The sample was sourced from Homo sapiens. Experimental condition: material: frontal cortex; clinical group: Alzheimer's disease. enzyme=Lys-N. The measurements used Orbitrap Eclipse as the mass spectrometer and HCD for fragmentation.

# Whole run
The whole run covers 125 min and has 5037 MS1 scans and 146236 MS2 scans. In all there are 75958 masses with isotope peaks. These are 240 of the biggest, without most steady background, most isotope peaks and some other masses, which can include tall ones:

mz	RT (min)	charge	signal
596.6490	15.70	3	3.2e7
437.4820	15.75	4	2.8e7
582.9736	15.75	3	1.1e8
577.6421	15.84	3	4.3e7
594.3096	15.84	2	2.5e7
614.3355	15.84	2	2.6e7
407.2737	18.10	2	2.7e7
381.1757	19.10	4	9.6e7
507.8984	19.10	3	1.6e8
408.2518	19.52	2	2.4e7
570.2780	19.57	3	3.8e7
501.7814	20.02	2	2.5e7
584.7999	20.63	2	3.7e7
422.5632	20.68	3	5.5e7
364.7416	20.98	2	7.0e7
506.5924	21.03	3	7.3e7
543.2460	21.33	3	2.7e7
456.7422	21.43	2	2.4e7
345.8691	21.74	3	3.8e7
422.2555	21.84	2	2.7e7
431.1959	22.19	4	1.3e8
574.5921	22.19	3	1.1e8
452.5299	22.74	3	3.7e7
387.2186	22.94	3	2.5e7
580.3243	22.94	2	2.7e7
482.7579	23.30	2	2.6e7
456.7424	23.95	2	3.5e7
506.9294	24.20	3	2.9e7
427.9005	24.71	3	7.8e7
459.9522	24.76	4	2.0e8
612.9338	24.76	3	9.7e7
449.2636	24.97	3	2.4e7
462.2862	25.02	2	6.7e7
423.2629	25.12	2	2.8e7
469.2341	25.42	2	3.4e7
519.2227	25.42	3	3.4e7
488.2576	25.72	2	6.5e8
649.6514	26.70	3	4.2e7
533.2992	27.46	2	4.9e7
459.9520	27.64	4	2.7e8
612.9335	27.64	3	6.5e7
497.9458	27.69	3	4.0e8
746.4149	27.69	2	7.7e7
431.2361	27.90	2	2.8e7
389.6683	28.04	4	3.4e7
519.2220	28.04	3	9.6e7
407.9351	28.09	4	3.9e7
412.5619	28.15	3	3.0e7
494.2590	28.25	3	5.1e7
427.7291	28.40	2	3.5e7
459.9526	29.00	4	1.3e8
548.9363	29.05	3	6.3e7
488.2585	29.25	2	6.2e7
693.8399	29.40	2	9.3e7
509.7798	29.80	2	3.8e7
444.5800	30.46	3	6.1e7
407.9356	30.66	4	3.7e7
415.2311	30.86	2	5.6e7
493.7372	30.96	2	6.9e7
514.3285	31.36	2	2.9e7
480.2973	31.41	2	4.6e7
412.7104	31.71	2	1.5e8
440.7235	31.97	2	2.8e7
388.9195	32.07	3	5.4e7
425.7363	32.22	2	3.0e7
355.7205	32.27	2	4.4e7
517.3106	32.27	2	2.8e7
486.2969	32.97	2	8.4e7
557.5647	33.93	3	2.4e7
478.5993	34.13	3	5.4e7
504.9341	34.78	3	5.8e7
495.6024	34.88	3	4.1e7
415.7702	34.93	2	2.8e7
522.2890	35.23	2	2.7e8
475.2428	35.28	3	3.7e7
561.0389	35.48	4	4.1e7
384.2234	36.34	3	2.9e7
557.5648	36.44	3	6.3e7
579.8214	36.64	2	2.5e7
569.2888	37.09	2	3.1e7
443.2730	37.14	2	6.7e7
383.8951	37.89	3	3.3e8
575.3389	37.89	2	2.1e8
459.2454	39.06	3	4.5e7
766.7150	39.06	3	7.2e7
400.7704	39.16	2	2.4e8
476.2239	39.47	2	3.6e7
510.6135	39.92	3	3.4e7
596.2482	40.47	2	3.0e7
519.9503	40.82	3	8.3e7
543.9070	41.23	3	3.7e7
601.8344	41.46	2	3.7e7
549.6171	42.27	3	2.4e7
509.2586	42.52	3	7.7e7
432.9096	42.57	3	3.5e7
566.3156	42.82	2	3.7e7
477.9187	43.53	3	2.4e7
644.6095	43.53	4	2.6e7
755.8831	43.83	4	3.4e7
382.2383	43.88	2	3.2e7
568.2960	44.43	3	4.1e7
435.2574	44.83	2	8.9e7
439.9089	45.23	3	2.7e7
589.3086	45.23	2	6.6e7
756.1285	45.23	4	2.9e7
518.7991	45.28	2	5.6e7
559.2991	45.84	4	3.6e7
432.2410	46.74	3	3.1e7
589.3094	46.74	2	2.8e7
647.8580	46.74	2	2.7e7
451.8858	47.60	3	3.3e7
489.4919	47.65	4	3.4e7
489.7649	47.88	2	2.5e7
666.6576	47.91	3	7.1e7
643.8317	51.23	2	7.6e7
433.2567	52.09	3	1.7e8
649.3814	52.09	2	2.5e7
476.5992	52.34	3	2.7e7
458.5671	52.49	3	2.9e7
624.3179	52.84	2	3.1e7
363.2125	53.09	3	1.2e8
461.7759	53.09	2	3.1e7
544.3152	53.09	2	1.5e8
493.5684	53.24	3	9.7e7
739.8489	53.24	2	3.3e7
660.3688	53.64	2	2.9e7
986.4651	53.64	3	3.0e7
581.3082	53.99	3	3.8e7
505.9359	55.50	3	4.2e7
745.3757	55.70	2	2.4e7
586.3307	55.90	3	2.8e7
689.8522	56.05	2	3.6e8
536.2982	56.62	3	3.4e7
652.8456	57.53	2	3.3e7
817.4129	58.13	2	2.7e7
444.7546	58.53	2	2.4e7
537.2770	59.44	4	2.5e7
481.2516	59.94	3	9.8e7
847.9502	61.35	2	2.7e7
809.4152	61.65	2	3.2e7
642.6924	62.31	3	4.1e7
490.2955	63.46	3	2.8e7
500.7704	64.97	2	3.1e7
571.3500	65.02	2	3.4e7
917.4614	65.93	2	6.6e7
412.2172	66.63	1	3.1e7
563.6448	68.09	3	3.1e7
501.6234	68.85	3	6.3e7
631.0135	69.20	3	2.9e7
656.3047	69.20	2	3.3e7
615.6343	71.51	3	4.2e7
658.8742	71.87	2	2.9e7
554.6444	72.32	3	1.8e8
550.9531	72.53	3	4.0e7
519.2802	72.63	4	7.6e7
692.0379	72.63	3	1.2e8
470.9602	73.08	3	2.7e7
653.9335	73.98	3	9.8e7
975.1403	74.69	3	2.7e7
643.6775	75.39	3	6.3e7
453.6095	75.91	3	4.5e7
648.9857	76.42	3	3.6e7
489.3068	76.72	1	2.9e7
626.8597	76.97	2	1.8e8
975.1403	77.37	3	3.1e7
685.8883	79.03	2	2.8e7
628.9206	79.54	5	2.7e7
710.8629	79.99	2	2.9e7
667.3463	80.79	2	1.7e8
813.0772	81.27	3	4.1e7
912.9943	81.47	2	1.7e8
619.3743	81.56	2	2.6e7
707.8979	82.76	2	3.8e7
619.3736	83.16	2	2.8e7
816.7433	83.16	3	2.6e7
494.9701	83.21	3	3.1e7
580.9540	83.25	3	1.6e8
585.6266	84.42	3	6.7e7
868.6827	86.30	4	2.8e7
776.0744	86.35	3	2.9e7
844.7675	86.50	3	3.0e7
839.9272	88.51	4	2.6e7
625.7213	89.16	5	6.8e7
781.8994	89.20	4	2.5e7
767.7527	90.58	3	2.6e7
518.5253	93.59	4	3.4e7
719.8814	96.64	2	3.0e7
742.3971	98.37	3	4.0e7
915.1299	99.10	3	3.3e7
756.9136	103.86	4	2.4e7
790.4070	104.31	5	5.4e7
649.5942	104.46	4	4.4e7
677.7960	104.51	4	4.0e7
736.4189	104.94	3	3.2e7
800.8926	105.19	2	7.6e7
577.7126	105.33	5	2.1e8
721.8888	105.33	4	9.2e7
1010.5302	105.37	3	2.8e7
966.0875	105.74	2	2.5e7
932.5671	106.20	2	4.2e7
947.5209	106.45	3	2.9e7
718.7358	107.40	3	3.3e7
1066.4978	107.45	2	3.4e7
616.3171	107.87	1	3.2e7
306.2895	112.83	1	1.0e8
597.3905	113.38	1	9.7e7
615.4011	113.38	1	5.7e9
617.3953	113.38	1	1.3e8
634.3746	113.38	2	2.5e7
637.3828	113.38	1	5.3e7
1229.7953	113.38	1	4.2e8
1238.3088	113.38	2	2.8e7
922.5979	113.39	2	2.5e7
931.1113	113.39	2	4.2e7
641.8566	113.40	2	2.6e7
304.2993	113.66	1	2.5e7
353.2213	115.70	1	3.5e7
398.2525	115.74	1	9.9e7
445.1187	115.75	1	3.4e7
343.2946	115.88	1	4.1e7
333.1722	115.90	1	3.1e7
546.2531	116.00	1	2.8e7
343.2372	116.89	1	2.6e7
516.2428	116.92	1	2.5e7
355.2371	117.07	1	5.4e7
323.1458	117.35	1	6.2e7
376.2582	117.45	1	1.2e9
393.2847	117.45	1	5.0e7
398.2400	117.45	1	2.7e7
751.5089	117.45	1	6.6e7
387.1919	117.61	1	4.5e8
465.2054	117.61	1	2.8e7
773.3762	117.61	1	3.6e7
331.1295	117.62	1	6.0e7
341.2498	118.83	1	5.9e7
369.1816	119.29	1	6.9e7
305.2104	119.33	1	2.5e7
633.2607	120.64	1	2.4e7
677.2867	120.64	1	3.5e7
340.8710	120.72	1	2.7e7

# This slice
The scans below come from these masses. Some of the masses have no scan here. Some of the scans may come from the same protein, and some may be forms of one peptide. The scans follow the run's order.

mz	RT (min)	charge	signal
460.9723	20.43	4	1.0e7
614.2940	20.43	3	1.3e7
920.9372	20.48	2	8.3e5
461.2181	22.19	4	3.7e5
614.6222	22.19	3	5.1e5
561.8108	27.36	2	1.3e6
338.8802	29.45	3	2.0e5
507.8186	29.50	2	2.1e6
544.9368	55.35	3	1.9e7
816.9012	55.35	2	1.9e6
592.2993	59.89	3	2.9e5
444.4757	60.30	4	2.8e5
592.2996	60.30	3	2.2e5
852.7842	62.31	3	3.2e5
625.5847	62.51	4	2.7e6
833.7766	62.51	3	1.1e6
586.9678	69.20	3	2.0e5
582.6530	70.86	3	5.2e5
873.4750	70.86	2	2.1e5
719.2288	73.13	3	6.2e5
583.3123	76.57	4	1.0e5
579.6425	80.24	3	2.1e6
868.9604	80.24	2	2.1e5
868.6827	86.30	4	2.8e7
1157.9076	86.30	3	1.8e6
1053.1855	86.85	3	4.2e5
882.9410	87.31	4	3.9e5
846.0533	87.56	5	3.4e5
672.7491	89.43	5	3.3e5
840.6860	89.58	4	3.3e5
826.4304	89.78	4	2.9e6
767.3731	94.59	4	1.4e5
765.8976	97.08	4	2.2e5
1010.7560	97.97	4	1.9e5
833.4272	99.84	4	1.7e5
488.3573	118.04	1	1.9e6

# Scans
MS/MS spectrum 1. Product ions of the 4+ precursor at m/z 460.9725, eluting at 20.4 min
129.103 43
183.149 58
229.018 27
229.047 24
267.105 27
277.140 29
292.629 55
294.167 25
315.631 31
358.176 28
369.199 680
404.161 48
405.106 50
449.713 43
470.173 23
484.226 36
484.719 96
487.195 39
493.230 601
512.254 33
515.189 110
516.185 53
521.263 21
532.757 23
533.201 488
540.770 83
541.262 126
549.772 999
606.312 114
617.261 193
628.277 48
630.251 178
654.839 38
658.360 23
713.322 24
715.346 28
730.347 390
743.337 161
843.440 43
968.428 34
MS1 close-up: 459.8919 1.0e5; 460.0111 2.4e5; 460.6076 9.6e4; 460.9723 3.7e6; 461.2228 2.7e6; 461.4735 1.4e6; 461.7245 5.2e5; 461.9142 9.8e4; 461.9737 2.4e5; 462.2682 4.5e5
Ranking:
- KC[Carbamidomethyl]DEPILSNRSGDHRG: 99%
Source protein: Phosphatidylethanolamine-binding protein 1 (PEBP1, P30086)
Fragment ions: 549.772: y10++, 369.199: y3, 493.230: y9++, 533.201: b4, 630.251: b5, 743.337: b6, 541.262: y10-NH3++, 606.312: y11++, 515.189: b4-H2O, 484.719: y9-NH3++, 540.770: y10-H2O++, 405.106: internal-C[Carbamidomethyl]DE, 628.277: y6, 404.161: b3, 449.713: y8++, 654.839: y12++, 484.226: y4, 968.428: y9-NH3, 315.631: b5++, 715.346: a6, 267.105: b4++, 294.167: internal-HR

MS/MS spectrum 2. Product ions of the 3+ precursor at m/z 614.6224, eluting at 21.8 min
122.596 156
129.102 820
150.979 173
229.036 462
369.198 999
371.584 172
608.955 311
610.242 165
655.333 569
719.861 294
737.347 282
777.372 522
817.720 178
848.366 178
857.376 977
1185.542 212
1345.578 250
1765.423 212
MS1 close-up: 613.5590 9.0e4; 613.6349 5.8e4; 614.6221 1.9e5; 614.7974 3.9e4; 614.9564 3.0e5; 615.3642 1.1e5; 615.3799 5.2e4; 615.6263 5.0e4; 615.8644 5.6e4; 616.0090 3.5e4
Ranking:
- KC[Carbamidomethyl]DEPILSN[Deamidated]RSGDHRG: 80%
- other: 20%
Source protein: Phosphatidylethanolamine-binding protein 1 (PEBP1, P30086), if the peptide is right
Fragment ions: 369.198: y3, 857.376: y15++, 655.333: y12++, 777.372: y14++, 608.955: prec-NH3+++, 719.861: y13++, 737.347: b13++, 848.366: y15-H2O++

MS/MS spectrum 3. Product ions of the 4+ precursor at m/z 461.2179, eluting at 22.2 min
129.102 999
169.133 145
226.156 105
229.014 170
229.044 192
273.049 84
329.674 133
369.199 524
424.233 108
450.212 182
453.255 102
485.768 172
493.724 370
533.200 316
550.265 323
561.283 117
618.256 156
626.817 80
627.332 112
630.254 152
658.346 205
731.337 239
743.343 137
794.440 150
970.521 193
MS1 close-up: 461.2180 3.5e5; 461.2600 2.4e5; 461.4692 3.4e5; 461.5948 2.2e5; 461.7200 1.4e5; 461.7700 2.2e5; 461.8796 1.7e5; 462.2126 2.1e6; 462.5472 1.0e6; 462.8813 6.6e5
Compared with scan 1, this peptide measures about 0.98 Da heavier. Recurring here: scan 1's b4, b5, b6 and y3. Shifted by that mass, divided by the ion's charge: that scan's y8++ to 450.212, y9++ to 493.724, y10++ to 550.265.
Ranking:
- KC[Carbamidomethyl]DEPILSN[Deamidated]RSGDHRG: 80%
- other: 20%
Source protein: Phosphatidylethanolamine-binding protein 1 (PEBP1, P30086), if the peptide is right
Fragment ions: 369.199: y3, 493.724: y9++, 550.265: y10++, 533.200: b4, 450.212: y8++, 630.254: b5, 743.343: b6

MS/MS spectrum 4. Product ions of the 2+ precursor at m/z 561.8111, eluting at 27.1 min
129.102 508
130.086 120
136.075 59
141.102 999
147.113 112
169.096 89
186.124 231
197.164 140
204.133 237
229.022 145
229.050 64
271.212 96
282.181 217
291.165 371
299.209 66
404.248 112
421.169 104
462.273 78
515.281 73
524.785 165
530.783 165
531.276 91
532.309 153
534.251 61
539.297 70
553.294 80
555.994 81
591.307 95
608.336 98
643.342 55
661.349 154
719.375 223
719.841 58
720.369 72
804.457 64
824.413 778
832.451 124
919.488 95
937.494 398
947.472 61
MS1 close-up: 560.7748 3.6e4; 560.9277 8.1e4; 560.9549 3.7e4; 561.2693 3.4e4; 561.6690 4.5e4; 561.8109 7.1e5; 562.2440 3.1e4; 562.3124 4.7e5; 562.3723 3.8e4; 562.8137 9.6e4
Ranking:
- [Carbamidomethyl]-KLYEQLSGK: 75%
- K[Carbamidomethyl]LYEQLSGK: 15%
Too few site-determining ions to place the modification firmly.
Source protein: Phosphatidylethanolamine-binding protein 1 (PEBP1, P30086)
Fragment ions (first sequence): 824.413: y7, 129.102: y1-H2O, 937.494: y8, 291.165: y3, 204.133: y2, 186.124: b1, 719.375: b5, 282.181: b2-NH3, 661.349: y6, 532.309: y5, 832.451: b6, 130.086: y1-NH3, 147.113: y1, 404.248: y4, 421.169: internal-YEQ, 271.212: a2, 919.488: b7, 591.307: b4, 553.294: prec-NH3++, 462.273: b3, 515.281: y5-NH3, 299.209: b2, 804.457: a6, 534.251: internal-LYEQ, 136.075: Y immonium, 643.342: y6-H2O

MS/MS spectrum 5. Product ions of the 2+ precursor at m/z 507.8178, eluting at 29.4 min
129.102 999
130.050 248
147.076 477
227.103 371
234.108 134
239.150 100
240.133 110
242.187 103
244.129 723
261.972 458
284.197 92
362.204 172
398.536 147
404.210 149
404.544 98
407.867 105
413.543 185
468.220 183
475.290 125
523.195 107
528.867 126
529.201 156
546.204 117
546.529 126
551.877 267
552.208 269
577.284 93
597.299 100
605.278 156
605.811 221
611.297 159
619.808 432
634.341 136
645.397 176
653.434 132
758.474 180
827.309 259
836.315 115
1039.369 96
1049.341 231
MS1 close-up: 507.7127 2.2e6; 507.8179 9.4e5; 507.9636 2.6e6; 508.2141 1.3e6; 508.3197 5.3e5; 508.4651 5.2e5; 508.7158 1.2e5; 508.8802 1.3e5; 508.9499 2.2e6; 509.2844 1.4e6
Ranking:
- KQIGIIKTN: 90%
Source protein: RNA-binding protein FUS (FUS, P35637) (or a close relative)
Fragment ions: 758.474: y7, 645.397: y6, 362.204: y3, 234.108: y2, 653.434: b6, 475.290: y4, 240.133: b2-NH3, 239.150: b2-H2O

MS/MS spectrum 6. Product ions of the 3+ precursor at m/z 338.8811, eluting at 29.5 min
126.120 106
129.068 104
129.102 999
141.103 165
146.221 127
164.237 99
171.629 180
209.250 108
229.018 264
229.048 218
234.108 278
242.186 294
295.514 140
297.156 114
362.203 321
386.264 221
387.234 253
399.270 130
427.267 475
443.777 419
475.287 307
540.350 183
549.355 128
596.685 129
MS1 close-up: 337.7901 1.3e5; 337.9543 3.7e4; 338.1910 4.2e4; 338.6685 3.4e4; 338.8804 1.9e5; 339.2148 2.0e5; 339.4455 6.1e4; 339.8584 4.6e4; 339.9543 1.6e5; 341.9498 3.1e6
The same neutral mass as scan 5, at another charge and at about the same time. Shared peaks include scan 5's y2, y3 and y4.
Ranking:
- KQIGIIKTN: 98%
Source protein: RNA-binding protein FUS (FUS, P35637) (or a close relative)
Fragment ions: 427.267: b4, 362.203: y3, 475.287: y4, 234.108: y2, 540.350: b5, 399.270: a4

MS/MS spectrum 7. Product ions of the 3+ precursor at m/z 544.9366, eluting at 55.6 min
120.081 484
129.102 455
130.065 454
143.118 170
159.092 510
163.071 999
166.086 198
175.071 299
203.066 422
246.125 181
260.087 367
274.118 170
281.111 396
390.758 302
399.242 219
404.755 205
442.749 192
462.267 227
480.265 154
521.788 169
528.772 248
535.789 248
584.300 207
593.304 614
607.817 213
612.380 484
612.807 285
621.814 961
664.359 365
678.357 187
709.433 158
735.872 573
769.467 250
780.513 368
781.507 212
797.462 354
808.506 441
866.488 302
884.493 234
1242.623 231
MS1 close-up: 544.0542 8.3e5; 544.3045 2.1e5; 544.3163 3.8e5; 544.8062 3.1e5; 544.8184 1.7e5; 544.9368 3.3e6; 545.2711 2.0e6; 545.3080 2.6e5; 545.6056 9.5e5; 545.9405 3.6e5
Ranking:
- KNRPTSISWDGLDSG: 99%
Source protein: Phosphatidylethanolamine-binding protein 1 (PEBP1, P30086)
Fragment ions: 163.071: y2, 621.814: b11++, 593.304: b10++, 735.872: b13++, 159.092: W immonium, 203.066: internal-DS, 260.087: y3-H2O, 797.462: b7, 866.488: b8-H2O, 175.071: internal-DS-CO, 612.807: b11-H2O++, 769.467: a7, 535.789: b9++, 884.493: b8, 1242.623: b11, 399.242: b3, 584.300: b10-H2O++, 442.749: b8++, 678.357: b12++, 246.125: internal-SW-CO, 274.118: internal-SW

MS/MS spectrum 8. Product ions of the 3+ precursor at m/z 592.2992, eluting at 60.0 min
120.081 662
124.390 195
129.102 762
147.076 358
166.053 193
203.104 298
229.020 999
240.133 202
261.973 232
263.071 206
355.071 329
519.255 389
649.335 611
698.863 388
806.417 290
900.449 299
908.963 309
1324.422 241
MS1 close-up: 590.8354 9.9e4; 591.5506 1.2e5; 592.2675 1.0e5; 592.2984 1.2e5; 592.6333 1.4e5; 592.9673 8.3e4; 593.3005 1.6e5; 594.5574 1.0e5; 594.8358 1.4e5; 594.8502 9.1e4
Ranking:
- KYREWHHFLVVNM[Oxidation]: 90%
Source protein: Phosphatidylethanolamine-binding protein 1 (PEBP1, P30086)
Fragment ions: 120.081: F immonium, 649.335: b9++, 519.255: b7++, 698.863: b10++, 900.449: b6, 263.071: y2-NH3, 166.053: y1

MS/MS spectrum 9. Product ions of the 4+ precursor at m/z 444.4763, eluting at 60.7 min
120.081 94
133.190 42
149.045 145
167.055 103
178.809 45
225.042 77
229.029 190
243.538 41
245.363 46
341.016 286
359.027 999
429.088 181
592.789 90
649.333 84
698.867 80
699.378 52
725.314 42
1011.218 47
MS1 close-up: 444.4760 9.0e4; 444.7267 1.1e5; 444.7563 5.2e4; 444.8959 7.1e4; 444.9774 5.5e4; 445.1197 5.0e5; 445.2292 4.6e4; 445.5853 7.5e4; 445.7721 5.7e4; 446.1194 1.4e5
Ranking:
- KYREWHHFLVVNM[Oxidation]: 90%
Source protein: Phosphatidylethanolamine-binding protein 1 (PEBP1, P30086)
Fragment ions: 120.081: F immonium, 592.789: b8++, 649.333: b9++, 698.867: b10++

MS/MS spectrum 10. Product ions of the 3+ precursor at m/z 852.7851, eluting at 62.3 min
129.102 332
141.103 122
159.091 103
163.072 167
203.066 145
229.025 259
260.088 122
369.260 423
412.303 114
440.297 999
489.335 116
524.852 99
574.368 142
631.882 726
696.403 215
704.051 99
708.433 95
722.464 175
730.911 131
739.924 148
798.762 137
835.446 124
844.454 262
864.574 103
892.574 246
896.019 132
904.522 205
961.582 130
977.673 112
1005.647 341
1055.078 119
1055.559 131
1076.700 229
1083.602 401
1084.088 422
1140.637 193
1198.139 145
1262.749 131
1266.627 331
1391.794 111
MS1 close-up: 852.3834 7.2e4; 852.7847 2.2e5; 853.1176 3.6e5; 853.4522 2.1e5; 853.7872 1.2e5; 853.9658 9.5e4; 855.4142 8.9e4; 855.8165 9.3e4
Ranking:
- KVLTPTQVK[Carbamidomethyl]NRPTSISWDGLDSG: 25%
- other: 75%
Source protein: Phosphatidylethanolamine-binding protein 1 (PEBP1, P30086), if the peptide is right
Fragment ions: 1083.602: b19++, 904.522: b16++, 163.072: y2, 896.019: b16-NH3++, 260.088: y3-H2O, 1055.078: b18++, 159.091: W immonium

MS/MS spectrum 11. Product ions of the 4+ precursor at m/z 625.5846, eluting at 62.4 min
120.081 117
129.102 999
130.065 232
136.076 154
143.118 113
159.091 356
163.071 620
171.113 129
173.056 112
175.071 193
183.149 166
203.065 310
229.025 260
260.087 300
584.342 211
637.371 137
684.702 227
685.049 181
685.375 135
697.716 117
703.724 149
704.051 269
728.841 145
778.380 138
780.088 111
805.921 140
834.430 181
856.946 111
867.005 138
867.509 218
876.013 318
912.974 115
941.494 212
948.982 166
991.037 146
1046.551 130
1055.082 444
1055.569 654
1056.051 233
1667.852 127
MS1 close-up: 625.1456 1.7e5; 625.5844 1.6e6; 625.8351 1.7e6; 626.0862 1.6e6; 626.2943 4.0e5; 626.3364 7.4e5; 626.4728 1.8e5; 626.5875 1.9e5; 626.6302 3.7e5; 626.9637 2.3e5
Compared with scan 7, the neutral mass is about 866.52 Da heavier. Recurring here: scan 7's y2. Shifted by that mass, divided by the ion's charge: that scan's b8++ to 876.013 (b16++ here), b11++ to 1055.082 (b19++ here).
Ranking:
- KVLTPTQVKNRPTSISWDGLDSG: 60%
- other: 40%
Source protein: Phosphatidylethanolamine-binding protein 1 (PEBP1, P30086), if the peptide is right
Fragment ions: 163.071: y2, 1055.082: b19++, 159.091: W immonium, 876.013: b16++, 260.087: y3-H2O, 684.702: b18+++, 867.509: b16-NH3++, 584.342: b16+++, 703.724: b19+++, 867.005: b16-H2O++, 1046.551: b19-NH3++

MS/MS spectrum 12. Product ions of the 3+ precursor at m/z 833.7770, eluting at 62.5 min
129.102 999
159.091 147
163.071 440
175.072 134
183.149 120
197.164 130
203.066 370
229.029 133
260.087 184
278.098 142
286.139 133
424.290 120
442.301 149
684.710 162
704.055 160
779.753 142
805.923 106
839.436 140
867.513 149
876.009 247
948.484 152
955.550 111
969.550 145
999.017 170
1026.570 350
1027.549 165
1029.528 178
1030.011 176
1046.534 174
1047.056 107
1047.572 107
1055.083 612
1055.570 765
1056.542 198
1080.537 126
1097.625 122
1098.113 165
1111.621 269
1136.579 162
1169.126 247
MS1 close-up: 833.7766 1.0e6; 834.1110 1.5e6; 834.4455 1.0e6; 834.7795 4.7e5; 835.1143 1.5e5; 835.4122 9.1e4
Relative to scan 7, the neutral mass is about 866.52 Da heavier. The peaks in common include scan 7's y2. Shifted by that mass, divided by the ion's charge: that scan's b8++ to 876.009 (b16++ here), b10++ to 1026.570 (b18++ here), b11++ to 1055.083 (b19++ here), b12++ to 1111.621 (b20++ here), b13++ to 1169.126 (b21++ here).
Ranking:
- KVLTPTQVKNRPTSISWDGLDSG: 90%
Source protein: Phosphatidylethanolamine-binding protein 1 (PEBP1, P30086)
Fragment ions: 1055.083: b19++, 163.071: y2, 1026.570: b18++, 1111.621: b20++, 876.009: b16++, 1169.126: b21++, 260.087: y3-H2O, 1029.528: y19++, 1136.579: y21++, 867.513: b8, 442.301: b4, 159.091: W immonium, 278.098: y3, 286.139: internal-PTS, 424.290: b4-H2O

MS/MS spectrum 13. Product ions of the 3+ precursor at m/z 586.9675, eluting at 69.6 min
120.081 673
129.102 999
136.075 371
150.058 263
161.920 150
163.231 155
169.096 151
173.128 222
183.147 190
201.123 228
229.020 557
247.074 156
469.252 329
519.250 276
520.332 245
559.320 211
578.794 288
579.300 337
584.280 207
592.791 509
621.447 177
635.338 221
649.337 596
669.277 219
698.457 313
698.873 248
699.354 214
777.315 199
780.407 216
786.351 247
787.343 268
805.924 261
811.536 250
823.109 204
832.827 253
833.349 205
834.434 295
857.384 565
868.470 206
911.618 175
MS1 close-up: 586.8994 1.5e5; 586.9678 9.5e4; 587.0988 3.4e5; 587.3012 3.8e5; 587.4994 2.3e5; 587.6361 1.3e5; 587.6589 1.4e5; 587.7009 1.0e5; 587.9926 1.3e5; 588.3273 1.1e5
Relative to scan 8, the neutral mass is about 16.00 Da lighter. Shared peaks include that scan's b7++, b9++ and b10++. Shifted by that mass: that scan's y1 to 150.058.
Ranking:
- KYREWHHFLVVNM: 90%
Source protein: Phosphatidylethanolamine-binding protein 1 (PEBP1, P30086)
Fragment ions: 120.081: F immonium, 649.337: b9++, 592.791: b8++, 136.075: Y immonium, 519.250: b7++, 150.058: y1, 698.873: b10++, 584.280: b8-NH3++, 247.074: y2-NH3

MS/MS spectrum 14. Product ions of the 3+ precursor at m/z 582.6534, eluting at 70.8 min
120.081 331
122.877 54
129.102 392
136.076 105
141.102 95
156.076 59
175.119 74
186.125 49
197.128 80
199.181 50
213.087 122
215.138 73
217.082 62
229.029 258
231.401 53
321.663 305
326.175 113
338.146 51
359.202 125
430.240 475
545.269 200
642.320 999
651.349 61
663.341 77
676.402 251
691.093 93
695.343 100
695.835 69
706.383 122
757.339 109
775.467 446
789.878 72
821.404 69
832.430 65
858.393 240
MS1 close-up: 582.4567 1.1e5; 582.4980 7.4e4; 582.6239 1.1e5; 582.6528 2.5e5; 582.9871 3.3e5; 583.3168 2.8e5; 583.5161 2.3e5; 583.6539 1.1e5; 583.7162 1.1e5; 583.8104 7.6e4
Ranking:
- GKLYTLVLTDPDAPSR: 85%
- other: 15%
Source protein: Phosphatidylethanolamine-binding protein 1 (PEBP1, P30086)
Fragment ions: 642.320: y6, 430.240: y4, 775.467: b7, 321.663: y6++, 676.402: b6, 858.393: y8, 545.269: y5, 359.202: y3, 213.087: internal-DP, 757.339: y7, 136.076: Y immonium, 141.102: b3-H2O++, 197.128: internal-TL-H2O, 175.119: y1, 215.138: internal-TL, 217.082: internal-TD, 186.125: b2

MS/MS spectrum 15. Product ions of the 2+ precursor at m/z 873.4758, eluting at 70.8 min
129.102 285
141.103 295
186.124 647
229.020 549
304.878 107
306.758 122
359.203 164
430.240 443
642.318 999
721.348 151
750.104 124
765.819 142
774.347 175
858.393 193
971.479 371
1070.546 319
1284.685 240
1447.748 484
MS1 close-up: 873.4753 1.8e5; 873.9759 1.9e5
Same neutral mass as scan 14, in a different charge state and at about the same time. The peaks in common include that scan's b2, y3, y4, y6 and y8.
Ranking:
- GKLYTLVLTDPDAPSR: 99%
Source protein: Phosphatidylethanolamine-binding protein 1 (PEBP1, P30086)
Fragment ions: 642.318: y6, 186.124: b2, 1447.748: y13, 430.240: y4, 971.479: y9, 1070.546: y10, 1284.685: y12, 858.393: y8, 359.203: y3

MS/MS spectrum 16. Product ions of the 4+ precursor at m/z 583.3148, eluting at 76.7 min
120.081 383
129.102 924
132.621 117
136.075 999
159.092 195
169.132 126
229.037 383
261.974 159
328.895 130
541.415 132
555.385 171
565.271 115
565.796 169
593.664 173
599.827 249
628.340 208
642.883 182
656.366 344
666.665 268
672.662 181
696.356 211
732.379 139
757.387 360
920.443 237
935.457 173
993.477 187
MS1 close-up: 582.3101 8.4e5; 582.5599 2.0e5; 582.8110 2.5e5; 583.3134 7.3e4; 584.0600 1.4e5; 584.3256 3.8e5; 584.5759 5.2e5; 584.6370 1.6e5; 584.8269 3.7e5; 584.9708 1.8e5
Ranking:
- KGTGLHRYVWLVYEQDRPL: 90%
Source protein: Phosphatidylethanolamine-binding protein 1 (PEBP1, P30086)
Fragment ions: 136.075: Y immonium, 757.387: y6, 656.366: b11++, 599.827: b10++, 920.443: y7, 628.340: y5, 159.092: W immonium

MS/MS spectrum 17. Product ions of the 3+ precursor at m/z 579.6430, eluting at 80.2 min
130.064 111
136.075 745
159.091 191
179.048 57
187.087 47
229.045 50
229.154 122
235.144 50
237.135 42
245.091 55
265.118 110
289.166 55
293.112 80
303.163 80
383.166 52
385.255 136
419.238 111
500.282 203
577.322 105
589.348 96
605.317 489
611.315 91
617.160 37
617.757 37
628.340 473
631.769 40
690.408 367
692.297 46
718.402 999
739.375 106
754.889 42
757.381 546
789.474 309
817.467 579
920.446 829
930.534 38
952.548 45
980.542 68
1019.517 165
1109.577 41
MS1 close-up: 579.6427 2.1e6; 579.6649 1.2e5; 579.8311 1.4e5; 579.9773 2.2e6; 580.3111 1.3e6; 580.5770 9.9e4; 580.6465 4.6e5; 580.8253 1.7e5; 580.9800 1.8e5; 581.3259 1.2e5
Relative to scan 16, the neutral mass is about 593.32 Da lighter. The peaks in common include that scan's y5, y6 and y7. Shifted by that mass, divided by the ion's charge: that scan's b10++ to 303.163 (b4++ here).
Ranking:
- RYVWLVYEQDRPL: 99%
Source protein: Phosphatidylethanolamine-binding protein 1 (PEBP1, P30086)
Fragment ions: 718.402: b5, 920.446: y7, 136.075: Y immonium, 817.467: b6, 757.381: y6, 605.317: b4, 628.340: y5, 690.408: a5, 789.474: a6, 500.282: y4, 159.091: W immonium, 1019.517: y8, 385.255: y3, 229.154: y2, 419.238: b3, 265.118: internal-YE-CO, 739.375: y6-H2O, 577.322: a4, 611.315: y5-NH3, 293.112: internal-YE, 303.163: b4++, 980.542: b7, 754.889: b11++, 1109.577: b8

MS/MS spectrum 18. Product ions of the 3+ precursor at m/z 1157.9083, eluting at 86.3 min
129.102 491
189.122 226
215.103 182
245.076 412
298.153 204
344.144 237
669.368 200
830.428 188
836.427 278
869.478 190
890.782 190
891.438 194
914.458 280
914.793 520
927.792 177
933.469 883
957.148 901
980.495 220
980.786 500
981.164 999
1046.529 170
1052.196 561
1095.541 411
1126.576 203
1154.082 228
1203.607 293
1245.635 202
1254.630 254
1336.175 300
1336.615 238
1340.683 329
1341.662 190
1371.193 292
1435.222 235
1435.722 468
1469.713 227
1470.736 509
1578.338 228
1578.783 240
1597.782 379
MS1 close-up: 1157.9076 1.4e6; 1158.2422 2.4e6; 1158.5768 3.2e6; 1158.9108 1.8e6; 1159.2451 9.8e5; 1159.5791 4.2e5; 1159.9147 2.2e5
Ranking:
- KWSGPLSLQEVDEQPQHPLHVTYAGAAVDELG: 90%
Source protein: Phosphatidylethanolamine-binding protein 1 (PEBP1, P30086)
Fragment ions: 1470.736: b27++, 1435.722: b26++ isotope, 1597.782: b14, 1340.683: b12, 1203.607: b21++, 1371.193: b24++, 344.144: internal-EVD, 1435.222: b26++, 1154.082: b20++, 1469.713: b13, 189.122: y2, 980.495: b17++, 298.153: b2-NH3, 1126.576: b10, 1245.635: b22-NH3++, 669.368: b6, 869.478: b8

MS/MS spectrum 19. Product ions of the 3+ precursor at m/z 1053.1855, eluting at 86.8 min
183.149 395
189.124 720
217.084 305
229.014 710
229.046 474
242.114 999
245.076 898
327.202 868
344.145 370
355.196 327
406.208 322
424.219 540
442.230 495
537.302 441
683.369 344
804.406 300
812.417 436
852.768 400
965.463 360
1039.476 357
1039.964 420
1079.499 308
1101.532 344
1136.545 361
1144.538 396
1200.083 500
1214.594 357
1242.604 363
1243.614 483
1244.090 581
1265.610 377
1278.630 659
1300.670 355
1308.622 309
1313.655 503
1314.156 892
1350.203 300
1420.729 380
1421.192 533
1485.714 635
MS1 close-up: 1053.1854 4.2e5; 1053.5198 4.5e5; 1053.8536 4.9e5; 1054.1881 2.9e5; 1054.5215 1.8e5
Against scan 18, this peptide measures about 314.17 Da lighter. Recurring here: scan 18's y2. Moved by the same mass, divided by the ion's charge: that scan's b6 to 355.196 (b4 here), b10 to 812.417 (b8 here), b27++ to 1313.655 (b25++ here).
Ranking:
- SGPLSLQEVDEQPQHPLHVTYAGAAVDELG: 90%
Source protein: Phosphatidylethanolamine-binding protein 1 (PEBP1, P30086)
Fragment ions: 242.114: b3, 1314.156: b25++ isotope, 327.202: a4, 189.124: y2, 424.219: b5-H2O, 1313.655: b25++, 442.230: b5, 537.302: b6-H2O, 812.417: b8, 1265.610: b12-H2O, 344.145: internal-EVD, 1242.604: b23++, 965.463: y10, 683.369: b7, 355.196: b4

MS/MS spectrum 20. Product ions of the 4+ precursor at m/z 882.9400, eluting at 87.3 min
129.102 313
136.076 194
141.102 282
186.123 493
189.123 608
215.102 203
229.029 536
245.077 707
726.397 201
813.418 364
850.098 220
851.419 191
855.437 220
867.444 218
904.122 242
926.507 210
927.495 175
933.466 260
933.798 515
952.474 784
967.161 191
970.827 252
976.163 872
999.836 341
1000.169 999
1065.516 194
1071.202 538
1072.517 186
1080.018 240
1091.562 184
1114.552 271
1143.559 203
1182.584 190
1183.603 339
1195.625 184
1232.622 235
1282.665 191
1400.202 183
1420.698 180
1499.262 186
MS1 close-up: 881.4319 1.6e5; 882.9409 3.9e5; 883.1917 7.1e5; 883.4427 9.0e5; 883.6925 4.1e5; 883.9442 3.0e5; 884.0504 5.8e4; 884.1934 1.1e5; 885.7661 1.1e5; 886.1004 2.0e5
Ranking:
- [Carbamidomethyl]-KWSGPLSLQEVDEQPQHPLHVTYAGAAVDELG: 30%
- K[Carbamidomethyl]WSGPLSLQEVDEQPQHPLHVTYAGAAVDELG: 10%
- other: 60%
Too few site-determining ions to place the modification firmly.
Source protein: Phosphatidylethanolamine-binding protein 1 (PEBP1, P30086), if the peptide is right
Fragment ions (first sequence): 1000.169: b27+++ isotope, 976.163: b26+++, 952.474: b25+++, 245.077: internal-DE, 189.123: y2, 1071.202: b29+++, 933.798: b24+++ isotope, 186.123: b1, 813.418: b7, 999.836: b27+++, 1183.603: b10, 933.466: b24+++, 855.437: b22+++, 867.444: b15-H2O++, 926.507: b8, 215.102: internal-VD, 726.397: b6, 136.076: Y immonium, 1282.665: b11, 1182.584: b20++, 1499.262: b27++

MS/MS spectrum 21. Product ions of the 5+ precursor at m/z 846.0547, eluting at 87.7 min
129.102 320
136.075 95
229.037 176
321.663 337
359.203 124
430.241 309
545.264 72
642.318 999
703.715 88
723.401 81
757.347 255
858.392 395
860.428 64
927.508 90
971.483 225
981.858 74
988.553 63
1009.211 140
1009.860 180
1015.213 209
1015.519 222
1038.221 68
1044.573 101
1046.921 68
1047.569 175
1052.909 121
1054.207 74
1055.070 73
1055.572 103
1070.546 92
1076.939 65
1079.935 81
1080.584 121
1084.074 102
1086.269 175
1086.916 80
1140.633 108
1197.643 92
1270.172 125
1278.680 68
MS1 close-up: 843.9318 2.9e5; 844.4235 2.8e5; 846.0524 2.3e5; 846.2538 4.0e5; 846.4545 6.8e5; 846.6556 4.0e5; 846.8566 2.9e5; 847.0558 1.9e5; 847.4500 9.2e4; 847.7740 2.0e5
Ranking:
- KVLTPTQVK[Carbamidomethyl]NRPTSISWDGLDSGKLYTLVLTDPDAPSR: 10%
- KVLTPTQVKNRPTSISWD[Carbamidomethyl]GLDSGKLYTLVLTDPDAPSR: 10%
- KVLTPTQVKNRPTSISWDGLD[Carbamidomethyl]SGKLYTLVLTDPDAPSR: 5%
- other: 75%
Too few site-determining ions to place the modification firmly.
Source protein: Phosphatidylethanolamine-binding protein 1 (PEBP1, P30086), if the peptide is right
Fragment ions (first sequence): 642.318: y6, 858.392: y8, 321.663: y6++, 430.241: y4, 757.347: y7, 971.483: y9, 1015.213: b27+++, 359.203: y3, 1052.909: b28+++, 1055.572: b18++ isotope, 136.075: Y immonium, 1197.643: b21++, 1070.546: y10, 703.715: b18+++, 1055.070: b18++, 545.264: y5, 988.553: b17-H2O++

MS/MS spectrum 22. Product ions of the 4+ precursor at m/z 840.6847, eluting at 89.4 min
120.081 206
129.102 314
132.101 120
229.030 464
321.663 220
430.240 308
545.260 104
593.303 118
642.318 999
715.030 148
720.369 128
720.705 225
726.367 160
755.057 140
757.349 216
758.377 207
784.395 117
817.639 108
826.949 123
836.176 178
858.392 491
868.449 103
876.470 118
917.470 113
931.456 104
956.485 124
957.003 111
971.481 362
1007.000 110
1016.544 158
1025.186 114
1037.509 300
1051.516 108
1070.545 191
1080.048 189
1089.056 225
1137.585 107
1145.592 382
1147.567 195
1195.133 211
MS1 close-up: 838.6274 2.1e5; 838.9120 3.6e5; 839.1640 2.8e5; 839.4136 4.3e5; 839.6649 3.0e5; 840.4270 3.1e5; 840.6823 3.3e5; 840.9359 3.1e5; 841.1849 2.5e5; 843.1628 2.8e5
Ranking:
- KNRPTSISWDGLD[Carbamidomethyl]SGKLYTLVLTDPDAPSR: 15%
- KNRPTSISWDGLDSGK[Carbamidomethyl]LYTLVLTDPDAPSR: 15%
- other: 70%
Too few site-determining ions to place the modification firmly.
Source protein: Phosphatidylethanolamine-binding protein 1 (PEBP1, P30086), if the peptide is right
Fragment ions (first sequence): 642.318: y6, 858.392: y8, 1145.592: b20++, 971.481: y9, 430.240: y4, 1089.056: b19++, 321.663: y6++, 757.349: y7, 1195.133: b21++, 1070.545: y10, 1080.048: b19-H2O++, 836.176: prec-H2O++++, 726.367: b19+++, 593.303: b10++, 957.003: b17++, 545.260: y5, 868.449: b23+++

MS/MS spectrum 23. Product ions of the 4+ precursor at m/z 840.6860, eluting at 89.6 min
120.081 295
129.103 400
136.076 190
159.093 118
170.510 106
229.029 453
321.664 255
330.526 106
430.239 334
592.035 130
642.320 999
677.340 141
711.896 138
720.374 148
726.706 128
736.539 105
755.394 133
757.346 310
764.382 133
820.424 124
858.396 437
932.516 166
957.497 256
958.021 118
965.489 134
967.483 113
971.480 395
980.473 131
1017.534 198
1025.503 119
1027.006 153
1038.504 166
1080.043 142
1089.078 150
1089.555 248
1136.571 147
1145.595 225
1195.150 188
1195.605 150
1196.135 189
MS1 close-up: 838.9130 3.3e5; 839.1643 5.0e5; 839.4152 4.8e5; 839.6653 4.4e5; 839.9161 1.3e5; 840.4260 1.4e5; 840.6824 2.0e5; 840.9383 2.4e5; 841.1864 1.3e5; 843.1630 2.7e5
Ranking: no reliable match

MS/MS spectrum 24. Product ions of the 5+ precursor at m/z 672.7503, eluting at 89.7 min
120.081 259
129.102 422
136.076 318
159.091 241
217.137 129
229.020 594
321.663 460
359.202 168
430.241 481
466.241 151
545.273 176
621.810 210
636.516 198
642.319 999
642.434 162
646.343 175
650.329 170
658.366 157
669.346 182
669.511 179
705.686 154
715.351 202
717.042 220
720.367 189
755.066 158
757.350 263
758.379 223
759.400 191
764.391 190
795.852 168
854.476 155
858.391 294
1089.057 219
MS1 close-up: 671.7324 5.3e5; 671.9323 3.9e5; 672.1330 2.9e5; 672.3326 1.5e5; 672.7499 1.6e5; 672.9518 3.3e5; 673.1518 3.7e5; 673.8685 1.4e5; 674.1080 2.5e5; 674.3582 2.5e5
Ranking: not identified

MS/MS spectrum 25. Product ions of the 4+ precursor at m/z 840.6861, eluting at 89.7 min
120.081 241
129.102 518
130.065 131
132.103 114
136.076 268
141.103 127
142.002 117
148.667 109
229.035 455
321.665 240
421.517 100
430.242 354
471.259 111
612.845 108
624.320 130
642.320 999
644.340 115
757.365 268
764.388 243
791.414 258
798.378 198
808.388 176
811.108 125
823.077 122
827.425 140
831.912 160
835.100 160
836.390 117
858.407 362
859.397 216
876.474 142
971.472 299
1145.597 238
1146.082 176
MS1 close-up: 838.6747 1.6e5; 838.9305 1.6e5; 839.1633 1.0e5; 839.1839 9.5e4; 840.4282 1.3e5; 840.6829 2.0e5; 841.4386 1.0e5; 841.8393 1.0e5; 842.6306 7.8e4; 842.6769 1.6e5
Ranking: unassigned

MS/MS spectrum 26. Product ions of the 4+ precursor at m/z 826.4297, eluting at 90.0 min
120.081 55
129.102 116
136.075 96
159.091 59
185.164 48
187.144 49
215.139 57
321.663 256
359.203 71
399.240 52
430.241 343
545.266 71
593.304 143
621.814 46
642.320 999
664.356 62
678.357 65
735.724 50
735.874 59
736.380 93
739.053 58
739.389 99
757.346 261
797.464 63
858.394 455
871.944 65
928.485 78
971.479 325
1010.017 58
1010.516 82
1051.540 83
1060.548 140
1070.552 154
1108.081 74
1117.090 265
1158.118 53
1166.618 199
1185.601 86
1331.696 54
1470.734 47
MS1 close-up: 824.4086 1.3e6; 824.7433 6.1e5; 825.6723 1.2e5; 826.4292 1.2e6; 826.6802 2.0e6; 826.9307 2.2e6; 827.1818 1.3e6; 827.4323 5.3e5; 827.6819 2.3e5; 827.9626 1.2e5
Compared with scan 14, the neutral mass is about 1556.75 Da heavier. Recurring here: scan 14's y3, y4, y5, y6, y6++, y7 and y8.
Ranking:
- KNRPTSISWDGLDSGKLYTLVLTDPDAPSR: 99%
Source protein: Phosphatidylethanolamine-binding protein 1 (PEBP1, P30086)
Fragment ions: 642.320: y6, 858.394: y8, 430.241: y4, 971.479: y9, 1117.090: b20++, 757.346: y7, 321.663: y6++, 1166.618: b21++, 1070.552: y10, 593.304: b10++, 1060.548: b19++, 136.075: Y immonium, 736.380: b13++ isotope, 1185.601: b10, 1051.540: b19-H2O++, 1010.516: b18++ isotope, 928.485: b17++, 1108.081: b20-H2O++, 545.266: y5, 359.203: y3, 871.944: b16++, 678.357: b12++, 797.464: b7, 735.874: b13++, 159.091: W immonium, 1010.017: b18++, 215.139: internal-TL, 187.144: internal-TL-CO, 1470.734: b13, 621.814: b11++

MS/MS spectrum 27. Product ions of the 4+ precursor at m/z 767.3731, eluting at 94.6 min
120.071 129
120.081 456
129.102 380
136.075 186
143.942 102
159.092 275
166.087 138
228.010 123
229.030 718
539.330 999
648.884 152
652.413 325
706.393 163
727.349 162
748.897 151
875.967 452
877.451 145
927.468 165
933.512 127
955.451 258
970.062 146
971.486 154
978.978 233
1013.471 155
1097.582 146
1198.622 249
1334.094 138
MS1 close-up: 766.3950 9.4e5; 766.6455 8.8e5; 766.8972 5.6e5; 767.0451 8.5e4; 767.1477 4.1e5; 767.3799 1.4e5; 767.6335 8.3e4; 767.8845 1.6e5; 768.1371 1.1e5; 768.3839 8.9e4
Ranking: none found

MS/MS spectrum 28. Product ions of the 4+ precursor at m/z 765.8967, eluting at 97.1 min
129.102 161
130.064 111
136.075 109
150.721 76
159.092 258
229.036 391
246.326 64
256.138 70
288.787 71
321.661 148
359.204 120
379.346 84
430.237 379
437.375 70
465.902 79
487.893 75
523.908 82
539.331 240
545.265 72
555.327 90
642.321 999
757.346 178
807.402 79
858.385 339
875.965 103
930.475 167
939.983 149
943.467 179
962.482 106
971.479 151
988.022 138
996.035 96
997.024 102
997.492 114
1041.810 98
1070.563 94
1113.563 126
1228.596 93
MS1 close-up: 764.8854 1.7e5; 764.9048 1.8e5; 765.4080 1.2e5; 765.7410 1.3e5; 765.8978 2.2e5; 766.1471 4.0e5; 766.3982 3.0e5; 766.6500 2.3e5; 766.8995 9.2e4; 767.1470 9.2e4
Relative to scan 26, the neutral mass is about 242.13 Da lighter. The peaks in common include that scan's y4, y5, y6, y6++, y7, y8, y9 and y10. Shifted by that mass, divided by the ion's charge: that scan's b7 to 555.327 (b5 here), b10 to 943.467 (b8 here), b13 to 1228.596 (b11 here), b17++ to 807.402 (b15++ here).
Ranking:
- RPTSISWDGLDSGKLYTLVLTDPDAPSR: 90%
Source protein: Phosphatidylethanolamine-binding protein 1 (PEBP1, P30086)
Fragment ions: 642.321: y6, 430.237: y4, 858.385: y8, 159.092: W immonium, 943.467: b8, 757.346: y7, 930.475: b17-H2O++, 971.479: y9, 321.661: y6++, 1113.563: b10, 359.204: y3, 136.075: Y immonium, 1070.563: y10, 1228.596: b11, 555.327: b5, 807.402: b15++, 545.265: y5

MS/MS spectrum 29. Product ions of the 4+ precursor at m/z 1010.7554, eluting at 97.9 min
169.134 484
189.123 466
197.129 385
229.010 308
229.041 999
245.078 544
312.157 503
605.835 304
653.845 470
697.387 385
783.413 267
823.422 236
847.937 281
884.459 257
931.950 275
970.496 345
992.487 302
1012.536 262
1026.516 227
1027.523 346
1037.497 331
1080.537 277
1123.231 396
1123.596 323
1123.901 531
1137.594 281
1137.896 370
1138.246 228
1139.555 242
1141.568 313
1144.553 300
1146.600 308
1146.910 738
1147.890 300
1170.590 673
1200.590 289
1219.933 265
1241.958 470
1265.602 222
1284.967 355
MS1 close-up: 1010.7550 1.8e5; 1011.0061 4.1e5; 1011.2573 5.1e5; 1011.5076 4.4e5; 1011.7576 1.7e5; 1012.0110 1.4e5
Ranking:
- PVDLSK[Carbamidomethyl]WSGPLSLQEVDEQPQHPLHVTYAGAAVDELG: 35%
- other: 65%
Source protein: Phosphatidylethanolamine-binding protein 1 (PEBP1, P30086), if the peptide is right
Fragment ions: 312.157: b3, 169.134: a2, 653.845: b12-H2O++, 189.123: y2, 197.129: b2, 697.387: b6, 1027.523: b9, 970.496: b8, 847.937: b15++, 783.413: b14++

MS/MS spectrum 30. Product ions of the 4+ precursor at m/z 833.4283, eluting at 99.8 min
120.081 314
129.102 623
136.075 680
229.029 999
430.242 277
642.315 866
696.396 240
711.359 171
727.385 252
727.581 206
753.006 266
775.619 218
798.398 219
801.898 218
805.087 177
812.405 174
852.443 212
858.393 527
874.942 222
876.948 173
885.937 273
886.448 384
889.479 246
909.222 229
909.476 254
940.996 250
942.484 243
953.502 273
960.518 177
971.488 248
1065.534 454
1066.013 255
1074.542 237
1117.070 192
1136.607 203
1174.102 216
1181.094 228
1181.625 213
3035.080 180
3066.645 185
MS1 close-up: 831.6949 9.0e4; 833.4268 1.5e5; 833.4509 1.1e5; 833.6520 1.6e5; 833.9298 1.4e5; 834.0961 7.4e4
Ranking: unassigned

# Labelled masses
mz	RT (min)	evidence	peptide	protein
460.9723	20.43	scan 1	KC[Carbamidomethyl]DEPILSNRSGDHRG	PEBP1
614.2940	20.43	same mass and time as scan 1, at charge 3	KC[Carbamidomethyl]DEPILSNRSGDHRG	PEBP1
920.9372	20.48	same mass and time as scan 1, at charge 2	KC[Carbamidomethyl]DEPILSNRSGDHRG	PEBP1
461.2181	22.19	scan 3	KC[Carbamidomethyl]DEPILSN[Deamidated]RSGDHRG (uncertain)	PEBP1, if the peptide is right
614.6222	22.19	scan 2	KC[Carbamidomethyl]DEPILSN[Deamidated]RSGDHRG (uncertain)	PEBP1, if the peptide is right
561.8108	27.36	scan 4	[Carbamidomethyl]-KLYEQLSGK (site uncertain)	PEBP1
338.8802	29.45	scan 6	KQIGIIKTN	FUS (or a close relative)
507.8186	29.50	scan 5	KQIGIIKTN	FUS (or a close relative)
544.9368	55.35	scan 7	KNRPTSISWDGLDSG	PEBP1
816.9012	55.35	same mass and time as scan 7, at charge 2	KNRPTSISWDGLDSG	PEBP1
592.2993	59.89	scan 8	KYREWHHFLVVNM[Oxidation]	PEBP1
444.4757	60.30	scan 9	KYREWHHFLVVNM[Oxidation]	PEBP1
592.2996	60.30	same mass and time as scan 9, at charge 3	KYREWHHFLVVNM[Oxidation]	PEBP1
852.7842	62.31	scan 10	KVLTPTQVK[Carbamidomethyl]NRPTSISWDGLDSG (only a guess)	PEBP1, if the peptide is right
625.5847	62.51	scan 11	KVLTPTQVKNRPTSISWDGLDSG (uncertain)	PEBP1, if the peptide is right
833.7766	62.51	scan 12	KVLTPTQVKNRPTSISWDGLDSG	PEBP1
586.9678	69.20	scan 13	KYREWHHFLVVNM	PEBP1
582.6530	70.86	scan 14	GKLYTLVLTDPDAPSR	PEBP1
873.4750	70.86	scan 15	GKLYTLVLTDPDAPSR	PEBP1
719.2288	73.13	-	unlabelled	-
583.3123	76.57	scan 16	KGTGLHRYVWLVYEQDRPL	PEBP1
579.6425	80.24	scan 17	RYVWLVYEQDRPL	PEBP1
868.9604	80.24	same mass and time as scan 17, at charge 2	RYVWLVYEQDRPL	PEBP1
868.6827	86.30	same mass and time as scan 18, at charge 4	KWSGPLSLQEVDEQPQHPLHVTYAGAAVDELG	PEBP1
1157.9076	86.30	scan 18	KWSGPLSLQEVDEQPQHPLHVTYAGAAVDELG	PEBP1
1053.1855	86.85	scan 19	SGPLSLQEVDEQPQHPLHVTYAGAAVDELG	PEBP1
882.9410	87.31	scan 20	[Carbamidomethyl]-KWSGPLSLQEVDEQPQHPLHVTYAGAAVDELG (only a guess)	PEBP1, if the peptide is right
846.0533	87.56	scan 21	KVLTPTQVK[Carbamidomethyl]NRPTSISWDGLDSGKLYTLVLTDPDAPSR (only a guess)	PEBP1, if the peptide is right
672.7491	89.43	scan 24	unlabelled	-
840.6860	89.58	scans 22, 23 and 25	KNRPTSISWDGLD[Carbamidomethyl]SGKLYTLVLTDPDAPSR (only a guess)	PEBP1, if the peptide is right
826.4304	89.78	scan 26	KNRPTSISWDGLDSGKLYTLVLTDPDAPSR	PEBP1
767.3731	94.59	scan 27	unlabelled	-
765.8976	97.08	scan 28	RPTSISWDGLDSGKLYTLVLTDPDAPSR	PEBP1
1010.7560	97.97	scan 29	PVDLSK[Carbamidomethyl]WSGPLSLQEVDEQPQHPLHVTYAGAAVDELG (only a guess)	PEBP1, if the peptide is right
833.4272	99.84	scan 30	unlabelled	-
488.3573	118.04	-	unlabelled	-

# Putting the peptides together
- Scans 1, 4, 7, 8, 9, 12, 13, 14, 15, 16, 17, 18, 19, 26 and 28: 12 peptides of Phosphatidylethanolamine-binding protein 1 (PEBP1, P30086). These scans cover residues 7-76, 80-92, 113-147 and 179-187 of its 187 residues. Scans 2, 3, 10, 11, 20, 21, 22 and 29 may belong here too.